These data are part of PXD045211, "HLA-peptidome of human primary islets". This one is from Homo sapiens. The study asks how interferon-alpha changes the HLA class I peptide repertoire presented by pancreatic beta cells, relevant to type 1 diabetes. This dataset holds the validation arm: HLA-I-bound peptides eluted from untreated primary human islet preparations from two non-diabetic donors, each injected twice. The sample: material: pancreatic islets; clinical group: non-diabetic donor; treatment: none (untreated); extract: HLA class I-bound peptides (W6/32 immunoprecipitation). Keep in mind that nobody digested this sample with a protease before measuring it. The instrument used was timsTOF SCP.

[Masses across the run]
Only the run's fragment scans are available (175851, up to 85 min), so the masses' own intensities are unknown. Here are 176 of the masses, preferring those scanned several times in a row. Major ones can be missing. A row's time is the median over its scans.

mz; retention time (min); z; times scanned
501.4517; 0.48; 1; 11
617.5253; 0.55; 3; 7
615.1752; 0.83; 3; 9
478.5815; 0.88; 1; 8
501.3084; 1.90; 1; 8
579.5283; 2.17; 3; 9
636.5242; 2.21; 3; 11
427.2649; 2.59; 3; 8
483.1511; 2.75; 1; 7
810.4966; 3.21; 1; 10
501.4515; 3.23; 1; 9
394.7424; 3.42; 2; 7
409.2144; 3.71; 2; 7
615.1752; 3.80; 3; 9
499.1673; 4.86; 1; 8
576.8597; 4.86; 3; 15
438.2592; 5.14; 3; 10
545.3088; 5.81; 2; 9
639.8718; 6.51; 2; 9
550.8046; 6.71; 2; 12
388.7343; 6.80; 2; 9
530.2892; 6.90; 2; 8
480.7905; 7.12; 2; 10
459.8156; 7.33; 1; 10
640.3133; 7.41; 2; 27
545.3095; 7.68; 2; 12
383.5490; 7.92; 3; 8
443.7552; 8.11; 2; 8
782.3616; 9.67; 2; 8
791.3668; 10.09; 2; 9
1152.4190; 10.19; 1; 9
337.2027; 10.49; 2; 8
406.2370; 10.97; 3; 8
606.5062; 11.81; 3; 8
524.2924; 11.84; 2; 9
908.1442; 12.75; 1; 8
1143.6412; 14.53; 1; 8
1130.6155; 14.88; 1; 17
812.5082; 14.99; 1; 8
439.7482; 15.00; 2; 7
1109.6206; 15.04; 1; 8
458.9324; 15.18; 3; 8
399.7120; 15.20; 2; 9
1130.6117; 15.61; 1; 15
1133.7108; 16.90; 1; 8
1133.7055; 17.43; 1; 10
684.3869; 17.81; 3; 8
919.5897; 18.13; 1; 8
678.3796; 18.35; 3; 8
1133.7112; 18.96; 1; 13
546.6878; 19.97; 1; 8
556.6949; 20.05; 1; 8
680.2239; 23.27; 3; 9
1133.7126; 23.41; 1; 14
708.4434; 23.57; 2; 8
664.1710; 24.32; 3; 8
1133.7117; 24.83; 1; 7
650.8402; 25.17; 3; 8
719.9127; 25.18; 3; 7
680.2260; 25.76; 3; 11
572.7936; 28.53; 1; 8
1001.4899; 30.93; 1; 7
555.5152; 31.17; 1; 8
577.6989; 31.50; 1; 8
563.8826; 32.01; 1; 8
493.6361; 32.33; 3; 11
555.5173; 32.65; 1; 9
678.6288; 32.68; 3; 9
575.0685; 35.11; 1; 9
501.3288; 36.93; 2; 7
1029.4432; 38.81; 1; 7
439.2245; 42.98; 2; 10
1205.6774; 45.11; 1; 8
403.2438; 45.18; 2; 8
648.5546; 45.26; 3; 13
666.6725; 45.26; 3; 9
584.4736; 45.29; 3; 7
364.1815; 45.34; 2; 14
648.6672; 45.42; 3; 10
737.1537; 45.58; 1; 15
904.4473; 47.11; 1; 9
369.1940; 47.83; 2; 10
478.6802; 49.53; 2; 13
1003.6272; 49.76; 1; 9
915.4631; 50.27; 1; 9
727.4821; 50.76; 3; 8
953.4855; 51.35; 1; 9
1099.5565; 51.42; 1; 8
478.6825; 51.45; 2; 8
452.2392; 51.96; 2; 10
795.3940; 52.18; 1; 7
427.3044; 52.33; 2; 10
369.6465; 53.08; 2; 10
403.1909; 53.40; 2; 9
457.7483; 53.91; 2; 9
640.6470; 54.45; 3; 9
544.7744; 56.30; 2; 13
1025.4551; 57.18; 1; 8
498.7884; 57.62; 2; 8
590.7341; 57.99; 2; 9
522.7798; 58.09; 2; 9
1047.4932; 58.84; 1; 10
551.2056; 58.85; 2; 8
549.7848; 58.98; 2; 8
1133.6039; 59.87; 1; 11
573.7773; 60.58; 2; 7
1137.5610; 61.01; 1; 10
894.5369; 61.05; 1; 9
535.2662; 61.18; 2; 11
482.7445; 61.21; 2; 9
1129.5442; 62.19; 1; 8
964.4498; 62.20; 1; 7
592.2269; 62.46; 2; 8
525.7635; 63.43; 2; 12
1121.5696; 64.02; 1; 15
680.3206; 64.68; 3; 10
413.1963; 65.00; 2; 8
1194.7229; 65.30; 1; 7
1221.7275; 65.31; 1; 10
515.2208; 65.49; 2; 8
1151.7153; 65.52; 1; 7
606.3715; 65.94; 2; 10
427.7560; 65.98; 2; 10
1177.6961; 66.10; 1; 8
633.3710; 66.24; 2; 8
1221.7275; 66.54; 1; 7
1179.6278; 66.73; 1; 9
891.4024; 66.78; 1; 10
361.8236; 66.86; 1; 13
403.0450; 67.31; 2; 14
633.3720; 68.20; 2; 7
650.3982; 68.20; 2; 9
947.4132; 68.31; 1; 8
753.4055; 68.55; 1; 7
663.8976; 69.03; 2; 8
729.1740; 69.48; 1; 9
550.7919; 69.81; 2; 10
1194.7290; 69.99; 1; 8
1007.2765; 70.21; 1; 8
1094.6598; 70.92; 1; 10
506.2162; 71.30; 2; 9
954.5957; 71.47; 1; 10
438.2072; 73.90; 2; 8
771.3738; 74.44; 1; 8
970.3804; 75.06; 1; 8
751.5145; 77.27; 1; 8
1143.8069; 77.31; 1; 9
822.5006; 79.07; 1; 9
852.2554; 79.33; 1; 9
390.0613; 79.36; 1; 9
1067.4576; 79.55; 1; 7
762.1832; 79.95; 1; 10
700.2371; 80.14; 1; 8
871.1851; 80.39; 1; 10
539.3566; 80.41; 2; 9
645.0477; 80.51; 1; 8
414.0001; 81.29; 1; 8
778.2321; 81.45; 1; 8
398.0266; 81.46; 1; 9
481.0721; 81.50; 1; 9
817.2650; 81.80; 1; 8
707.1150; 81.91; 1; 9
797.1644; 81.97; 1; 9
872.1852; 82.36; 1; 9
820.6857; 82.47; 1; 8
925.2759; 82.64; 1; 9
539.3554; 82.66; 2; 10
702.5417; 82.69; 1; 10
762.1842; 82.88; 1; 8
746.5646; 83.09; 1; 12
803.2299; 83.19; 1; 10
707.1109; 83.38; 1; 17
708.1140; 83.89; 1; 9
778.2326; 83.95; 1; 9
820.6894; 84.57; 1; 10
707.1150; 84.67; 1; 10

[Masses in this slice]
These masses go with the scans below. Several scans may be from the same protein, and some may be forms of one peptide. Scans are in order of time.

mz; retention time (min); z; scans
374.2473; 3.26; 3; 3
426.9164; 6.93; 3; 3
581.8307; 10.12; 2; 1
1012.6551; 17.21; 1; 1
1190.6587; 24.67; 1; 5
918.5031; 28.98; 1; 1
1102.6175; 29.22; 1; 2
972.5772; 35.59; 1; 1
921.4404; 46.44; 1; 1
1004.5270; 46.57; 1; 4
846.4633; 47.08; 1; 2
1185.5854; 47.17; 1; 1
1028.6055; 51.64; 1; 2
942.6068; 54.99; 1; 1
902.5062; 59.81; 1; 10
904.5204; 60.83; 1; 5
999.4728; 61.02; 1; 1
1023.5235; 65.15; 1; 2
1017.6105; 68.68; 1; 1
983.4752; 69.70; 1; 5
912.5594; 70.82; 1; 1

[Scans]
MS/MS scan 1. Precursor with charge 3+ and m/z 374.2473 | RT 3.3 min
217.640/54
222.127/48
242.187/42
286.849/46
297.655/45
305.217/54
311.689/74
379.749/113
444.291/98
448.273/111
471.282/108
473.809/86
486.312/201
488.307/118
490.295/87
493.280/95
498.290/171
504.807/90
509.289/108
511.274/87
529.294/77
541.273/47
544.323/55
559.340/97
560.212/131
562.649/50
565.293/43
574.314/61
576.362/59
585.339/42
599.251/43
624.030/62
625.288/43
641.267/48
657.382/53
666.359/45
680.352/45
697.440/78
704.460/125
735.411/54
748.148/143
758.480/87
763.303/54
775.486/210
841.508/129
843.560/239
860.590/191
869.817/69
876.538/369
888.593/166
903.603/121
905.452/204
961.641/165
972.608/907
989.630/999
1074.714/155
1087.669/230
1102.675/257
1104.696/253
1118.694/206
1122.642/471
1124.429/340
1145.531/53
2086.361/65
Peak annotations: b3 +KRY at 448.273, b4 +K at 576.362, b5 +K at 704.460, b6 +A at 775.486, b7 +I at 888.593, b8 +T at 989.630, y8-NH3^2+ at 488.307, b4-NH3 at 559.340, b6-NH3 at 758.480, b6-NH3^2+ at 379.749, b8-NH3 at 972.608, b8-H2O^2+ at 486.312, a7 at 860.590, a8 at 961.641
Plausible peptides:
1. KRYKKAITL, probability 0.80
2. other, probability 0.20

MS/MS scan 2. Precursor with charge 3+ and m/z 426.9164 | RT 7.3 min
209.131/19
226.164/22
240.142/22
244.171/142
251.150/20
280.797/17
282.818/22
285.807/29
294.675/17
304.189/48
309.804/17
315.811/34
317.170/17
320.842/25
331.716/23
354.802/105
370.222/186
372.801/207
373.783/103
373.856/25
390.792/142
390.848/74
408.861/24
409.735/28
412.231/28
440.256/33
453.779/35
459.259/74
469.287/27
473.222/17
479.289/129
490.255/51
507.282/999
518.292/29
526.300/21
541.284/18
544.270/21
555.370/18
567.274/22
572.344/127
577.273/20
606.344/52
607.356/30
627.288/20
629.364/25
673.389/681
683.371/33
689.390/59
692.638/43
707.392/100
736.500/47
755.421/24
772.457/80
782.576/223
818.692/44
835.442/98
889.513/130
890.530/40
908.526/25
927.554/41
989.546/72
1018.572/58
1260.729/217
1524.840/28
Peak annotations: y2 +PK at 244.171, y4 +SQ at 459.259, y5 +L at 572.344, y6 +T at 673.389, y7 +V at 772.457, b3 +RVN at 370.222, b4 +H at 507.282, b5 +V at 606.344, b6 +T at 707.392, b9^2+ +LSQ at 518.292, y7-NH3 at 755.421, b4-NH3 at 490.255, b5-H2O^2+ at 294.675, b6-H2O at 689.390, b8-H2O at 889.513, a4 at 479.289, b5 13C at 607.356, b8-H2O 13C at 890.530
Plausible peptides:
1. RVNHVTLSQPK, probability 0.99

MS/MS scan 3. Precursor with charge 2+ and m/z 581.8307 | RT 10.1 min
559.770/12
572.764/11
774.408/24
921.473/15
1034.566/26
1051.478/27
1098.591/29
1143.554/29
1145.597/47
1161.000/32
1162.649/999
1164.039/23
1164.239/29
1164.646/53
Peak annotations: y7 at 774.408, y8 +F at 921.473, y9 +L at 1034.566, precursor at 1162.649
Plausible peptides:
1. KLFPDKGTEK, probability 0.90

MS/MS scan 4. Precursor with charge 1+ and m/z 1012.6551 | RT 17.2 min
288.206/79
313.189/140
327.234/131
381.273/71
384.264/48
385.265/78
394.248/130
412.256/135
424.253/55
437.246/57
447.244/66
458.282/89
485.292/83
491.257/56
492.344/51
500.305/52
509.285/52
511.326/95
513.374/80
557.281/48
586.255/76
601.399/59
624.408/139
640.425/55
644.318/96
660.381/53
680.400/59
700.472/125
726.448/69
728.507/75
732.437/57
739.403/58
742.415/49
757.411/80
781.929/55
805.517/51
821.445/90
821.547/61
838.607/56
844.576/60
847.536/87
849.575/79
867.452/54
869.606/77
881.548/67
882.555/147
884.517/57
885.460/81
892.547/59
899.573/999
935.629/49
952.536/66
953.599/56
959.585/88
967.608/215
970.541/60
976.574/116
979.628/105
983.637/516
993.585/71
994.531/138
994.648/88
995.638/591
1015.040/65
Peak annotations: y2 +RL at 288.206, y5 +VIT at 601.399, y6 +V at 700.472, b3 +PSK at 313.189, b4 +V at 412.256, b5 +V at 511.326, b6 +I at 624.408, b8 +TR at 881.548, b4-H2O at 394.248, a4 at 384.264, precursor-H2O at 994.648, precursor-NH3 at 995.638, int. KVV at 327.234
Plausible peptides:
1. PSKVVITRL, probability 0.99

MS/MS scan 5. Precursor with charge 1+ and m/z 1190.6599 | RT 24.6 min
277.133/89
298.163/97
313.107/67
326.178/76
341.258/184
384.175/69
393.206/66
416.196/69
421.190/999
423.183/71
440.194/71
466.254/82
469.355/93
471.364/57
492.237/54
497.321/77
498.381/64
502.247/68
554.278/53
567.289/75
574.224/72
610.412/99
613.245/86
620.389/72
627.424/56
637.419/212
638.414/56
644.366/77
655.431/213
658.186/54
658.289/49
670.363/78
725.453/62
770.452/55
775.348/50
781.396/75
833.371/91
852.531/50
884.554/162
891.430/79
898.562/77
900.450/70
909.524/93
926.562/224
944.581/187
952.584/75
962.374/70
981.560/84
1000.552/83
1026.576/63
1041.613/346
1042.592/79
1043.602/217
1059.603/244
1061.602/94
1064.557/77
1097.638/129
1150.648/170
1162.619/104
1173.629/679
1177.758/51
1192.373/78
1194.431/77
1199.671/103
Peak annotations: y3 +RDM at 421.190, b3 +KIV at 341.258, b4 +K at 469.355, b5 +W at 655.431, b6 +D at 770.452, b7 +R at 926.562, b8 +D at 1041.613, y6-NH3 at 833.371, b5-H2O at 637.419, b5-NH3 at 638.414, b7-NH3 at 909.524, a7 at 898.562, precursor-NH3 at 1173.629
Plausible peptides:
1. KIVKWDRDM, probability 0.99

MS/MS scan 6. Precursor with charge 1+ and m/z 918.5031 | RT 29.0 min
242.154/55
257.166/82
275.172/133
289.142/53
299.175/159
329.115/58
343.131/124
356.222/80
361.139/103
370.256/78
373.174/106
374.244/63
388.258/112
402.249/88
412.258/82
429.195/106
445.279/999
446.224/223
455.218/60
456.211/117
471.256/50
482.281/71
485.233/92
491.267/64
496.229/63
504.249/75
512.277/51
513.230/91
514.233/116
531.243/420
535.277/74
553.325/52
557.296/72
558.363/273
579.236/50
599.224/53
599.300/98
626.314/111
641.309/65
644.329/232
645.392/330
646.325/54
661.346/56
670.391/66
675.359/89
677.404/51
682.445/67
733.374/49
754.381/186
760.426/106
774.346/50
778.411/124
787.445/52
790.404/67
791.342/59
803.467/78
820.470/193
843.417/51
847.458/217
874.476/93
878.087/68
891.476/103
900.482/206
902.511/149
Peak annotations: y2 +QK at 275.172, y3 +L at 388.258, y4 +G at 445.279, y5 +I at 558.363, y6 +S at 645.392, y7 +D at 760.426, y8 +S at 847.458, b4 at 361.139, b6 +IG at 531.243, b7 +L at 644.329, y2-H2O at 257.166, b4-H2O at 343.131, b5-H2O at 456.211, b6-H2O at 513.230, b7-H2O at 626.314, b8-H2O at 754.381, precursor-H2O at 900.482, int. LQ at 242.154, int. GLQ at 299.175, int. DSIG at 373.174, int. IGLQ at 412.258
Plausible peptides:
1. ASDSIGLQK, probability 0.99

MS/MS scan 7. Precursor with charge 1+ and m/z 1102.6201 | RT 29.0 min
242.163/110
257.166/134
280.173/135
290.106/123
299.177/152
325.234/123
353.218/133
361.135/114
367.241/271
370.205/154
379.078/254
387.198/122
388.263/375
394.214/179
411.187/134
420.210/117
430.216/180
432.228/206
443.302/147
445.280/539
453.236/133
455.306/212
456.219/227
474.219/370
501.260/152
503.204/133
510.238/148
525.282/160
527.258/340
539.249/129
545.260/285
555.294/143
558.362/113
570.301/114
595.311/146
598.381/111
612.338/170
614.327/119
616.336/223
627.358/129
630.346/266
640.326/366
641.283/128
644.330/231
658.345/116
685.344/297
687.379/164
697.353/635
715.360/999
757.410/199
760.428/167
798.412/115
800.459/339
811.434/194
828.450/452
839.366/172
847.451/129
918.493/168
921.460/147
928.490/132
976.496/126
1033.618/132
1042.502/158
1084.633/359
Against scan 6, the neutral mass is about 184.12 Da heavier. Shared peaks include scan 6's y3, y4, y5, y7 and y8. Moved by the same mass: scan 6's b4 to 545.260 (b6 here), b6 to 715.360 (b8 here), b7 to 828.450 (b9 here).
Peak annotations: y3 +LQK at 388.263, y4 +G at 445.280, y5 +I at 558.362, y7 +DS at 760.428, y8 +S at 847.451, y9 +A at 918.493, b6 at 545.260, b7 +I at 658.345, b8 +G at 715.360, b9 +L at 828.450, y2-H2O at 257.166, b6-H2O at 527.258, b7-H2O at 640.326, b8-H2O at 697.353, a7 at 630.346, a8 at 687.379, a9 at 800.459, int. GLQ at 299.177, int. ASDS at 361.135
Plausible peptides:
1. ALASDSIGLQK, probability 0.99

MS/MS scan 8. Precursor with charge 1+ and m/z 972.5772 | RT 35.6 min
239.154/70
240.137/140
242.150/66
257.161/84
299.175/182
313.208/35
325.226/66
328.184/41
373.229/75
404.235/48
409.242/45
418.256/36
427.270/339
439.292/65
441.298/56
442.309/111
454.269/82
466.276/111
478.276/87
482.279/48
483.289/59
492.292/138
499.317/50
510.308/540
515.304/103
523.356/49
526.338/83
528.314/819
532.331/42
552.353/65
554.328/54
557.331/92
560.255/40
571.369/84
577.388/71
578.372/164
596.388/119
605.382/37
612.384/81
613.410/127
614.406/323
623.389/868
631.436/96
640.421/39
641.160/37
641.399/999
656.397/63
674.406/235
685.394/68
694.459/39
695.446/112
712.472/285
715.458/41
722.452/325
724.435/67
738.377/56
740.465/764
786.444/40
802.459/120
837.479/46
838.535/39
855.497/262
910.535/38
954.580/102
Peak annotations: y6 at 674.406, y7 +Q at 802.459, b3 +GLQ at 299.175, b4 +K at 427.270, b5 +T at 528.314, b6 +L at 641.399, b7 +V at 740.465, b8 +D at 855.497, y6-H2O at 656.397, b5-H2O at 510.308, b6-H2O at 623.389, b7-H2O at 722.452, b8-H2O at 837.479, a6 at 613.410, a7 at 712.472, precursor-H2O at 954.580, int. LQ at 242.150, int. QK at 257.161, int. LVD at 328.184, int. KTLV at 442.309
Plausible peptides:
1. GLQKTLVDV, probability 0.99

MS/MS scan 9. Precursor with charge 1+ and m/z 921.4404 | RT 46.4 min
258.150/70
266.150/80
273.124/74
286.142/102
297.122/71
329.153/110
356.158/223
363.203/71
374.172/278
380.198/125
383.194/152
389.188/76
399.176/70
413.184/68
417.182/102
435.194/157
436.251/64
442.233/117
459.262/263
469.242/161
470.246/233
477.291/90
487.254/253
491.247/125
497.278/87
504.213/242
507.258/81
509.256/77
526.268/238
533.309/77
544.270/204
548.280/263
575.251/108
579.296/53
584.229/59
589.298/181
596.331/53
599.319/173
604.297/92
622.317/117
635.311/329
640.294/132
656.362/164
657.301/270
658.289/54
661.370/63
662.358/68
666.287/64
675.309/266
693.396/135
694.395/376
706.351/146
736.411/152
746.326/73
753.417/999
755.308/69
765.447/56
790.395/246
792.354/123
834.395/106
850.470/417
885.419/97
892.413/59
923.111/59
Peak annotations: y4 at 435.194, y5 +L at 548.280, y6 +S at 635.311, y7 +A at 706.351, y8 +Q at 834.395, b4 at 374.172, b5 +L at 487.254, b6 +G at 544.270, b7 +M at 675.309, y4-H2O at 417.182, b4-H2O at 356.158, b5-H2O at 469.242, b6-H2O at 526.268, b7-H2O at 657.301, b7-NH3 at 658.289, a5 at 459.262, int. SLG at 258.150, int. SLGM at 389.188
Plausible peptides:
1. SQASLGMDI, probability 0.99

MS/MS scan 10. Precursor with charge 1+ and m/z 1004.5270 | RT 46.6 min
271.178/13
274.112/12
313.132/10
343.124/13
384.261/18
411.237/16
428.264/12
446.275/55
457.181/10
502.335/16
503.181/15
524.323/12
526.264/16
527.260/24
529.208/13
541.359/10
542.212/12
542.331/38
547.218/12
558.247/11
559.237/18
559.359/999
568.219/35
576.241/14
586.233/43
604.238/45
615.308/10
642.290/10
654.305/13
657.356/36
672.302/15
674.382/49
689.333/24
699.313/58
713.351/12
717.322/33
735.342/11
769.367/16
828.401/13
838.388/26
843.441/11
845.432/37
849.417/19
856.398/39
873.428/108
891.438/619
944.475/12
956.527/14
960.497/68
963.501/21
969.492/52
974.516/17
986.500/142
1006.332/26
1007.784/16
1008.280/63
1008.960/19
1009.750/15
Peak annotations: y4 at 502.335, y5 +G at 559.359, y6 +D at 674.382, b5 at 503.181, b6 +T at 604.238, b7 +L at 717.322, b8 +R at 873.428, y5-NH3 at 542.331, y6-NH3 at 657.356, y7-NH3 at 843.441, b6-H2O at 586.233, b7-H2O at 699.313, b8-NH3 at 856.398, a6 at 576.241, a7 at 689.333, a8 at 845.432, precursor-H2O at 986.500, int. GTLR at 428.264
Plausible peptides:
1. GSWDGTLRL, probability 0.99

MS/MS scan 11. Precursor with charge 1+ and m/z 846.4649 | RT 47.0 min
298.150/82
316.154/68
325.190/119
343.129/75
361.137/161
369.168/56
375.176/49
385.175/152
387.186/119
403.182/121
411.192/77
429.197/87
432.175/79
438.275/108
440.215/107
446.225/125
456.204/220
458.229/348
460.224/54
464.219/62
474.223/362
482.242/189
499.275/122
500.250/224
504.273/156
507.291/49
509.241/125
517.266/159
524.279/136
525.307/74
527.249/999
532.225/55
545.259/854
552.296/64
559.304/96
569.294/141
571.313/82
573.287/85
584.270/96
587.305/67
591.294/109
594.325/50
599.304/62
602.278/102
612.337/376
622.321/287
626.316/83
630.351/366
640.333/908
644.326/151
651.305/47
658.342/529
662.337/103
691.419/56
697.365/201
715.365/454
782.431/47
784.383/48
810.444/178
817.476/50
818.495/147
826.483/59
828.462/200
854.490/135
Relative to scan 7, the neutral mass is about 256.16 Da lighter. The peaks in common include scan 7's b6, b7 and b8. Moved by the same mass: scan 7's y7 to 504.273 (y5 here), y8 to 591.294 (y6 here), y9 to 662.337 (y7 here).
Peak annotations: y5 at 504.273, y6 +S at 591.294, y7 +A at 662.337, b5 at 458.229, b6 +S at 545.259, b7 +I at 658.342, b8 +G at 715.365, y6-H2O at 573.287, y7-H2O at 644.326, b4-H2O at 325.190, b5-H2O at 440.215, b6-H2O at 527.249, b7-H2O at 640.333, a6 at 517.266, a7 at 630.351, int. DSI at 316.154, int. ASDS at 361.137, int. LASD at 387.186, int. SDSI at 403.182
Plausible peptides:
1. ALASDSIGL, probability 0.99

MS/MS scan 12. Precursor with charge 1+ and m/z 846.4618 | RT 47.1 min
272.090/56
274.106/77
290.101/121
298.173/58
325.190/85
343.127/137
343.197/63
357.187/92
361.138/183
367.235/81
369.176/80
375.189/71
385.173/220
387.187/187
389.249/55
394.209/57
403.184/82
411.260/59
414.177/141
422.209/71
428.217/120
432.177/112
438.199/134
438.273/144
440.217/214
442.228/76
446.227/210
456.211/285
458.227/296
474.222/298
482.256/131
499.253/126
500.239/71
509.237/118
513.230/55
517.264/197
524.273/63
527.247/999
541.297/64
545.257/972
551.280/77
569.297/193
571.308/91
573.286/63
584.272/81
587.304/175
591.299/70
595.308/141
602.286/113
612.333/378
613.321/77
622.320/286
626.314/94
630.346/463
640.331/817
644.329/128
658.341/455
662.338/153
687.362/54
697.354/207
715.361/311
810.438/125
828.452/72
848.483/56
The same precursor as scan 11 and at about the same time. The peaks in common include that scan's b5, b6, b7, b8, y6 and y7.
Peak annotations: y6 at 591.299, y7 +A at 662.338, b4 at 343.197, b5 +D at 458.227, b6 +S at 545.257, b7 +I at 658.341, b8 +G at 715.361, y6-H2O at 573.286, y7-H2O at 644.329, b4-H2O at 325.190, b5-H2O at 440.217, b6-H2O at 527.247, b7-H2O at 640.331, b8-H2O at 697.354, a6 at 517.264, a7 at 630.346, a8 at 687.362, precursor-H2O at 828.452, int. SDS-H2O at 272.090, int. ASD at 274.106, int. SDS at 290.101, int. ASDS at 361.138, int. LASD at 387.187, int. SDSI at 403.184
Plausible peptides:
1. ALASDSIGL, probability 0.99

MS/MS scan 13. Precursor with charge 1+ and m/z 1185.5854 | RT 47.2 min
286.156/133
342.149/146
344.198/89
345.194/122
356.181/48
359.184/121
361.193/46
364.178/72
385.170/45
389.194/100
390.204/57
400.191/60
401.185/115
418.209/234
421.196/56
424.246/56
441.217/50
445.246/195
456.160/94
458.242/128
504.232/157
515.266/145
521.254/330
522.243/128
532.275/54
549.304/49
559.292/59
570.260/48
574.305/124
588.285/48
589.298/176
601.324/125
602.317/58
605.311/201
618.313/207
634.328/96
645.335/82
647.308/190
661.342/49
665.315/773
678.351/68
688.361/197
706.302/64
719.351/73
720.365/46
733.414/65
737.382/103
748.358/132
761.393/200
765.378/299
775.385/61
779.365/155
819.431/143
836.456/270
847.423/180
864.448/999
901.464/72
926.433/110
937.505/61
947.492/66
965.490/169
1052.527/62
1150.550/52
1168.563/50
Peak annotations: y4 at 421.196, y6 +PF at 665.315, y7 +N at 779.365, y8 +F at 926.433, b4 at 521.254, b5 +P at 618.313, b6 +F at 765.378, b7 +V at 864.448, b8 +T at 965.490, b9 +S at 1052.527, y6-H2O at 647.308, b6-NH3 at 748.358, b7-NH3 at 847.423, b8-H2O at 947.492, a6 at 737.382, a7 at 836.456, a8 at 937.505, precursor-NH3 at 1168.563, int. PFV at 344.198, int. PFVT at 445.246, int. NPFV at 458.242, int. PFVTS at 532.275
Plausible peptides:
1. MKFNPFVTSD, probability 0.99

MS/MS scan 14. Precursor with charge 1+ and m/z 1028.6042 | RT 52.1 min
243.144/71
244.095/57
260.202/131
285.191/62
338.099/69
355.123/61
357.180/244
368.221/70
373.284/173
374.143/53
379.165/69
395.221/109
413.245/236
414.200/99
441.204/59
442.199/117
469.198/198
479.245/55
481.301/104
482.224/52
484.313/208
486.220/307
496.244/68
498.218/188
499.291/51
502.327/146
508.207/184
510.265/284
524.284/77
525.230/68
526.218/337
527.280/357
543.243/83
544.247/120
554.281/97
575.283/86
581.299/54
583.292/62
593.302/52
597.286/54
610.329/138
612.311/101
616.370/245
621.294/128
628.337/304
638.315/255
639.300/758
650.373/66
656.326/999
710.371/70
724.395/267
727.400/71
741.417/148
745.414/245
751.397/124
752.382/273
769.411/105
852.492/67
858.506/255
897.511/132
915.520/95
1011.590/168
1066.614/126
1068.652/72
Peak annotations: y2 +KL at 260.202, y3 +L at 373.284, y4 +E at 502.327, y5 +N at 616.370, y6 +E at 745.414, y7 +L at 858.506, b4 at 413.245, b5 +N at 527.280, b6 +E at 656.326, b7 +L at 769.411, b8 +K at 897.511, y4-H2O at 484.313, y6-H2O at 727.400, b4-H2O at 395.221, b5-NH3 at 510.265, b6-H2O at 638.315, b6-NH3 at 639.300, b7-H2O at 751.397, b7-NH3 at 752.382, a5 at 499.291, a6 at 628.337, a7 at 741.417, precursor-NH3 at 1011.590, int. EN at 244.095, int. LEN at 357.180, int. LENE at 486.220
Plausible peptides:
1. GLLENELKL, probability 0.99

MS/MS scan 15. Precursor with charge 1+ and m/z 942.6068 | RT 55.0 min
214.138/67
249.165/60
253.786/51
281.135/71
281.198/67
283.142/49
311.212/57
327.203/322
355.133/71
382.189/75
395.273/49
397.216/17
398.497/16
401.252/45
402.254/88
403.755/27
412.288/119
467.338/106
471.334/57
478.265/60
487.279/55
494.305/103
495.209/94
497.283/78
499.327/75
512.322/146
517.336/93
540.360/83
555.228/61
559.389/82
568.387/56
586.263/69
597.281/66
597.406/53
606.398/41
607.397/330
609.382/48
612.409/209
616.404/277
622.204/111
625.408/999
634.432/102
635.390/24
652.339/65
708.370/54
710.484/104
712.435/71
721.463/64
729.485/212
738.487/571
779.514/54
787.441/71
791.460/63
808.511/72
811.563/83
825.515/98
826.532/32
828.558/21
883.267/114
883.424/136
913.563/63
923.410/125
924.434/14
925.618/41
Peak annotations: y5 at 559.389, y6 +G at 616.404, y7 +L at 729.485, y8 +V at 828.558, b3 +NVL at 327.203, b5 +GK at 512.322, b6 +L at 625.408, b7 +L at 738.487, b8 +S at 825.515, b5-H2O at 494.305, b6-H2O at 607.397, b7-NH3 at 721.463, b8-NH3 at 808.511, a6 at 597.406, a7 at 710.484, int. LGKL at 412.288, b8 13C at 826.532
Plausible peptides:
1. NVLGKLLSV, probability 0.99

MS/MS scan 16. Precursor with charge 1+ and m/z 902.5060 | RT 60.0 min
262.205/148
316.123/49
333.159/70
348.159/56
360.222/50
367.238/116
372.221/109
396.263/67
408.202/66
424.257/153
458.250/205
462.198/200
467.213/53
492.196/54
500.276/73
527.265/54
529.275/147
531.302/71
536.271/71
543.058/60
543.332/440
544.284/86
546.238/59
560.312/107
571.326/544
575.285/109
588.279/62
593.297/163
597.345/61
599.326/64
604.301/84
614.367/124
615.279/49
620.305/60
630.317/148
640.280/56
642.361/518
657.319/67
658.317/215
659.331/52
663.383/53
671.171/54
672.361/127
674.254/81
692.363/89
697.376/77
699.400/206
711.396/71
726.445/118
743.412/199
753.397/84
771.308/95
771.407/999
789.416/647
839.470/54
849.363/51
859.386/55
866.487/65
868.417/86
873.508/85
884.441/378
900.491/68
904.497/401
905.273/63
Peak annotations: y5 at 536.271, y6 +G at 593.297, y7 +V at 692.363, y8 +P at 789.416, b4 at 367.238, b5 +G at 424.257, b6 +F at 571.326, b7 +A at 642.361, b8 +E at 771.407, y6-H2O at 575.285, b8-H2O at 753.397, a5 at 396.263, a6 at 543.332, a7 at 614.367, a8 at 743.412, int. GGFA at 333.159, int. FAE at 348.159, int. PVGGFA at 529.275
Plausible peptides:
1. LPVGGFAEL, probability 0.99

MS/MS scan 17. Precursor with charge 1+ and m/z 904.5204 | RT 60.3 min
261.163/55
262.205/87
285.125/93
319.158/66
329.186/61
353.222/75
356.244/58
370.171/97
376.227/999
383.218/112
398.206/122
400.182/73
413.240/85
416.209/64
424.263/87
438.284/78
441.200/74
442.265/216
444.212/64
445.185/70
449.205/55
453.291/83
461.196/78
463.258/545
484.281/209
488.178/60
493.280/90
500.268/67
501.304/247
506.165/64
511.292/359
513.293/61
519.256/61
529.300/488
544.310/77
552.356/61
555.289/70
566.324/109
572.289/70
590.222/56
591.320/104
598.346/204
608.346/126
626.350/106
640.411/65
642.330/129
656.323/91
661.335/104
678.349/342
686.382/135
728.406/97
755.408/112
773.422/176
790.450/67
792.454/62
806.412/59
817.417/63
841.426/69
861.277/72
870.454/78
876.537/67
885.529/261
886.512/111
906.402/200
Peak annotations: y3 +PFL at 376.227, y4 +S at 463.258, y6 +GA at 591.320, y7 +S at 678.349, b5 at 442.265, b6 +S at 529.300, b7 +P at 626.350, b8 +F at 773.422, y2-H2O at 261.163, b4-H2O at 353.222, b5-H2O at 424.263, b6-H2O at 511.292, b7-H2O at 608.346, b8-H2O at 755.408, a6 at 501.304, precursor-H2O at 886.512, int. LSGA at 329.186
Plausible peptides:
1. LLSGASPFL, probability 0.98

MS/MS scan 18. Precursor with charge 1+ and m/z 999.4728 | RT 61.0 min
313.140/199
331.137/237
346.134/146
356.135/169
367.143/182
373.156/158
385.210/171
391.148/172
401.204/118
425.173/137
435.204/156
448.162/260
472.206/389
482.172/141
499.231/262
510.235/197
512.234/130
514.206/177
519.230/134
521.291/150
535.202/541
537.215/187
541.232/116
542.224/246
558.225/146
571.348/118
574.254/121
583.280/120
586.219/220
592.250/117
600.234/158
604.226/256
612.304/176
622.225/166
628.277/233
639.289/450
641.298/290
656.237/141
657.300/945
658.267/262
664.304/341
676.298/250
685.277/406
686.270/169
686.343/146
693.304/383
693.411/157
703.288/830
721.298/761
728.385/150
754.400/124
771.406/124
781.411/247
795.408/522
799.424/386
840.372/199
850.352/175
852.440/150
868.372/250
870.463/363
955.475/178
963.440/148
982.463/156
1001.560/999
Peak annotations: y7 at 795.408, b3 +GM(+15.99)W at 391.148, b4 +G at 448.162, b5 +S at 535.202, b6 +S at 622.225, b7 +V at 721.298, b8 +F at 868.372, b6-H2O at 604.226, b7-CH4SO at 657.300, b7-H2O at 703.288, b8-H2O at 850.352, a7 at 693.304, a8 at 840.372, precursor-NH3 at 982.463, int. WGS at 331.137
Plausible peptides:
1. GM(+15.99)WGSSVFL, probability 0.99

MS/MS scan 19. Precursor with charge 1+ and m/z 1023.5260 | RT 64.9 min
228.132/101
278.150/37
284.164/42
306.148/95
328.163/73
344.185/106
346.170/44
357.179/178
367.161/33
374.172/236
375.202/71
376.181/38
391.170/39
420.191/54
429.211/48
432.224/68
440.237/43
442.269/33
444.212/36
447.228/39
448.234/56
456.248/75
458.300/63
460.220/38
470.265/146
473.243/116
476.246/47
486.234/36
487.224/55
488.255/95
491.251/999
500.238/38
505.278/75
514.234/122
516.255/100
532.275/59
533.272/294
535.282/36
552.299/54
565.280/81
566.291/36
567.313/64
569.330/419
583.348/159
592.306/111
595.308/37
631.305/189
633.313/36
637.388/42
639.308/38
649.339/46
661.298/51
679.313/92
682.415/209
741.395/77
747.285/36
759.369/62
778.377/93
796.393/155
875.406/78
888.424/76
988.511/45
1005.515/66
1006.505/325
Peak annotations: y4 at 491.251, y5 +T at 592.306, y7 +FG at 796.393, b2 +NI at 228.132, b3 +F at 375.202, b4 +G at 432.224, b5 +T at 533.272, b7 +PE at 759.369, y3-H2O at 376.181, y4-H2O at 473.243, y6-H2O at 631.305, y7-H2O at 778.377, b5-NH3 at 516.255, b8-H2O at 888.424, a5 at 505.278, precursor-H2O at 1005.515, precursor-NH3 at 1006.505, int. FGT at 306.148, int. PEF at 374.172
Plausible peptides:
1. NIFGTPEFV, probability 0.99

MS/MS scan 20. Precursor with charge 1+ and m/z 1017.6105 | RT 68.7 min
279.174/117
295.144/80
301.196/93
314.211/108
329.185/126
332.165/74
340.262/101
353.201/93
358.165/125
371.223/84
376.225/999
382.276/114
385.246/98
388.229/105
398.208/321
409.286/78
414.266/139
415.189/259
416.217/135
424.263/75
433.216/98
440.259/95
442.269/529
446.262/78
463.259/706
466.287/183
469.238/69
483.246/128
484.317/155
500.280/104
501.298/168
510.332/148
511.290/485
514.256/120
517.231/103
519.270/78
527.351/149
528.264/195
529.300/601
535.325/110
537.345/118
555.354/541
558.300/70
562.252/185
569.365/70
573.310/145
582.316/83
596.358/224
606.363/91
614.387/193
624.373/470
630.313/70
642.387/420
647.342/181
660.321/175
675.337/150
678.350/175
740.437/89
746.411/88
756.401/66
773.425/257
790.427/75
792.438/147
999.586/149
Against scan 17, this peptide measures about 113.09 Da heavier. Recurring here: scan 17's y3, y4 and y7. Moved by the same mass: that scan's b5 to 555.354 (b6 here), b6 to 642.387 (b7 here).
Peak annotations: y2 +FL at 279.174, y3 +P at 376.225, y4 +S at 463.259, y7 +SGA at 678.350, b3 +ILL at 340.262, b5 +SG at 484.317, b6 +A at 555.354, b7 +S at 642.387, y6-H2O at 573.310, y8-H2O at 773.425, b6-H2O at 537.345, b7-H2O at 624.373, a6 at 527.351, a7 at 614.387, precursor-H2O at 999.586, int. LLS at 314.211, int. LSGA at 329.185, int. SPF at 332.165
Plausible peptides:
1. ILLSGASPFL, probability 0.99

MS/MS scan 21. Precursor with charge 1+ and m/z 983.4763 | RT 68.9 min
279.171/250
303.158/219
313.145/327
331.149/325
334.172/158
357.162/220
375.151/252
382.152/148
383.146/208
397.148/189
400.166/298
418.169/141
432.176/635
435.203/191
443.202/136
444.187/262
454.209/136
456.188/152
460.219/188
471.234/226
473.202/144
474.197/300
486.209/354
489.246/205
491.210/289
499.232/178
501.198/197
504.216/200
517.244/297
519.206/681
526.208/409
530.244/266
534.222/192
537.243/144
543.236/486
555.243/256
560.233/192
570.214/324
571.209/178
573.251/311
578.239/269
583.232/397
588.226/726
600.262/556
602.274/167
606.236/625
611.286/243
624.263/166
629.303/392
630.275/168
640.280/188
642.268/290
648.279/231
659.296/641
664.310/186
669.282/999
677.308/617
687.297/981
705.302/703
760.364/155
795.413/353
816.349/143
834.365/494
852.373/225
Compared with scan 18, the neutral mass is about 16.00 Da lighter. The peaks in common include scan 18's y7. Shifted by that mass: scan 18's b3 to 375.151, b4 to 432.176, b5 to 519.206, b6 to 606.236, b7 to 705.302.
Peak annotations: y2 +FL at 279.171, y7 at 795.413, b3 +GMW at 375.151, b4 +G at 432.176, b5 +S at 519.206, b6 +S at 606.236, b7 +V at 705.302, b8 +F at 852.373, b5-H2O at 501.198, b6-H2O at 588.226, b7-H2O at 687.297, b8-H2O at 834.365, a5 at 491.210, a6 at 578.239, a7 at 677.308, int. SVF at 334.172, int. WGSS at 418.169
Plausible peptides:
1. GMWGSSVFL, probability 0.99

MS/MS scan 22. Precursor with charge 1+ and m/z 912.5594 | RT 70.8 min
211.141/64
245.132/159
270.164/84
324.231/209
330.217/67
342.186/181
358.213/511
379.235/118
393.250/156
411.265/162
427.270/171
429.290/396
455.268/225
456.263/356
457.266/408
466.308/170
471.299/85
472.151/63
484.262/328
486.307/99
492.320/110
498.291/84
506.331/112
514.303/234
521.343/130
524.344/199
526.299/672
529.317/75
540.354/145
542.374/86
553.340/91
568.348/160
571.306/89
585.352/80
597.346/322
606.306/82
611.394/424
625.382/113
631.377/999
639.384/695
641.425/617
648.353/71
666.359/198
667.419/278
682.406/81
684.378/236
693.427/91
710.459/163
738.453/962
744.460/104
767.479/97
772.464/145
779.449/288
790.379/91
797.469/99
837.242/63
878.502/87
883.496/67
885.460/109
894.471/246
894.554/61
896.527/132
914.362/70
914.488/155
Peak annotations: y6 at 631.377, y7 +L at 744.460, b4 at 379.235, b5 +F at 526.299, b6 +I at 639.384, b7 +V at 738.453, a6 at 611.394, a7 at 710.459, int. LPF at 358.213, int. PLPF at 455.268, int. LPFI at 471.299, int. PFIVG at 514.303, int. PLPFI at 568.348, int. PLPFIV at 667.419
Plausible peptides:
1. APLPFIVGV, probability 0.99

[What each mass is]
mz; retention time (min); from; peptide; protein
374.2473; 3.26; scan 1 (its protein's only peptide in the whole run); KRYKKAITL (uncertain); ATP8B1, if the peptide is right (rests on one peptide)
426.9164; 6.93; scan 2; RVNHVTLSQPK; B2M
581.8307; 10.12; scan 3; KLFPDKGTEK; DENND4C
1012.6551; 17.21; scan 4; PSKVVITRL; RPL26L1 (or a close relative)
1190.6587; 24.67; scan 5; KIVKWDRDM; B2M
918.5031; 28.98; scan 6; ASDSIGLQK; MYZAP
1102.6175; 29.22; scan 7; ALASDSIGLQK; MYZAP
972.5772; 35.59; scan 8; GLQKTLVDV; MYZAP
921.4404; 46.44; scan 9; SQASLGMDI; DAPK1
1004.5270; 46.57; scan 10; GSWDGTLRL; RACK1
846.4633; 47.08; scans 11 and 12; ALASDSIGL; MYZAP
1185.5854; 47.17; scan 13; MKFNPFVTSD; RPL26L1 (or a close relative)
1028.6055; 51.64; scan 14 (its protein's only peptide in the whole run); GLLENELKL; LMCD1 (rests on one peptide)
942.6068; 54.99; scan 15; NVLGKLLSV; DAPK1
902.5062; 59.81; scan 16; LPVGGFAEL; WWP2
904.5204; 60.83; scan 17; LLSGASPFL; DAPK1 (or a close relative)
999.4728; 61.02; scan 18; GM(+15.99)WGSSVFL; DENND4C
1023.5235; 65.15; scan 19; NIFGTPEFV; DAPK1 (or a close relative)
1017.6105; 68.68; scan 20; ILLSGASPFL; DAPK1 (or a close relative)
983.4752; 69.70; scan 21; GMWGSSVFL; DENND4C
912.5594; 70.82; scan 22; APLPFIVGV; DENND4C

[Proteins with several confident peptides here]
- Scans 2 and 5: 2 peptides of Beta-2-microglobulin (B2M, P61769). These scans cover residues 101-119 of its 119 residues.
- Scans 3, 18, 21 and 22: 3 peptides of DENN domain-containing protein 4C (DENND4C, Q5VZ89). These scans cover residues 185-193, 462-470 and 651-660 of its 1909 residues.
- Scans 4 and 13: 2 peptides of Ribosomal protein uL24-like (RPL26L1, Q9UNX3). These scans cover residues 1-10 and 101-109 of its 145 residues. Each could also come from a close relative.
- Scans 6, 7, 8, 11 and 12: 4 peptides of Myocardial zonula adherens protein (MYZAP, P0CAP1). These scans cover residues 166-181 of its 466 residues.
- Scans 9, 15, 17, 19 and 20: 5 peptides of Death-associated protein kinase 1 (DAPK1, P53355). These scans cover residues 176-184, 209-218, 1043-1051 and 1292-1300 of its 1430 residues. 3 of the peptides could also come from a close relative.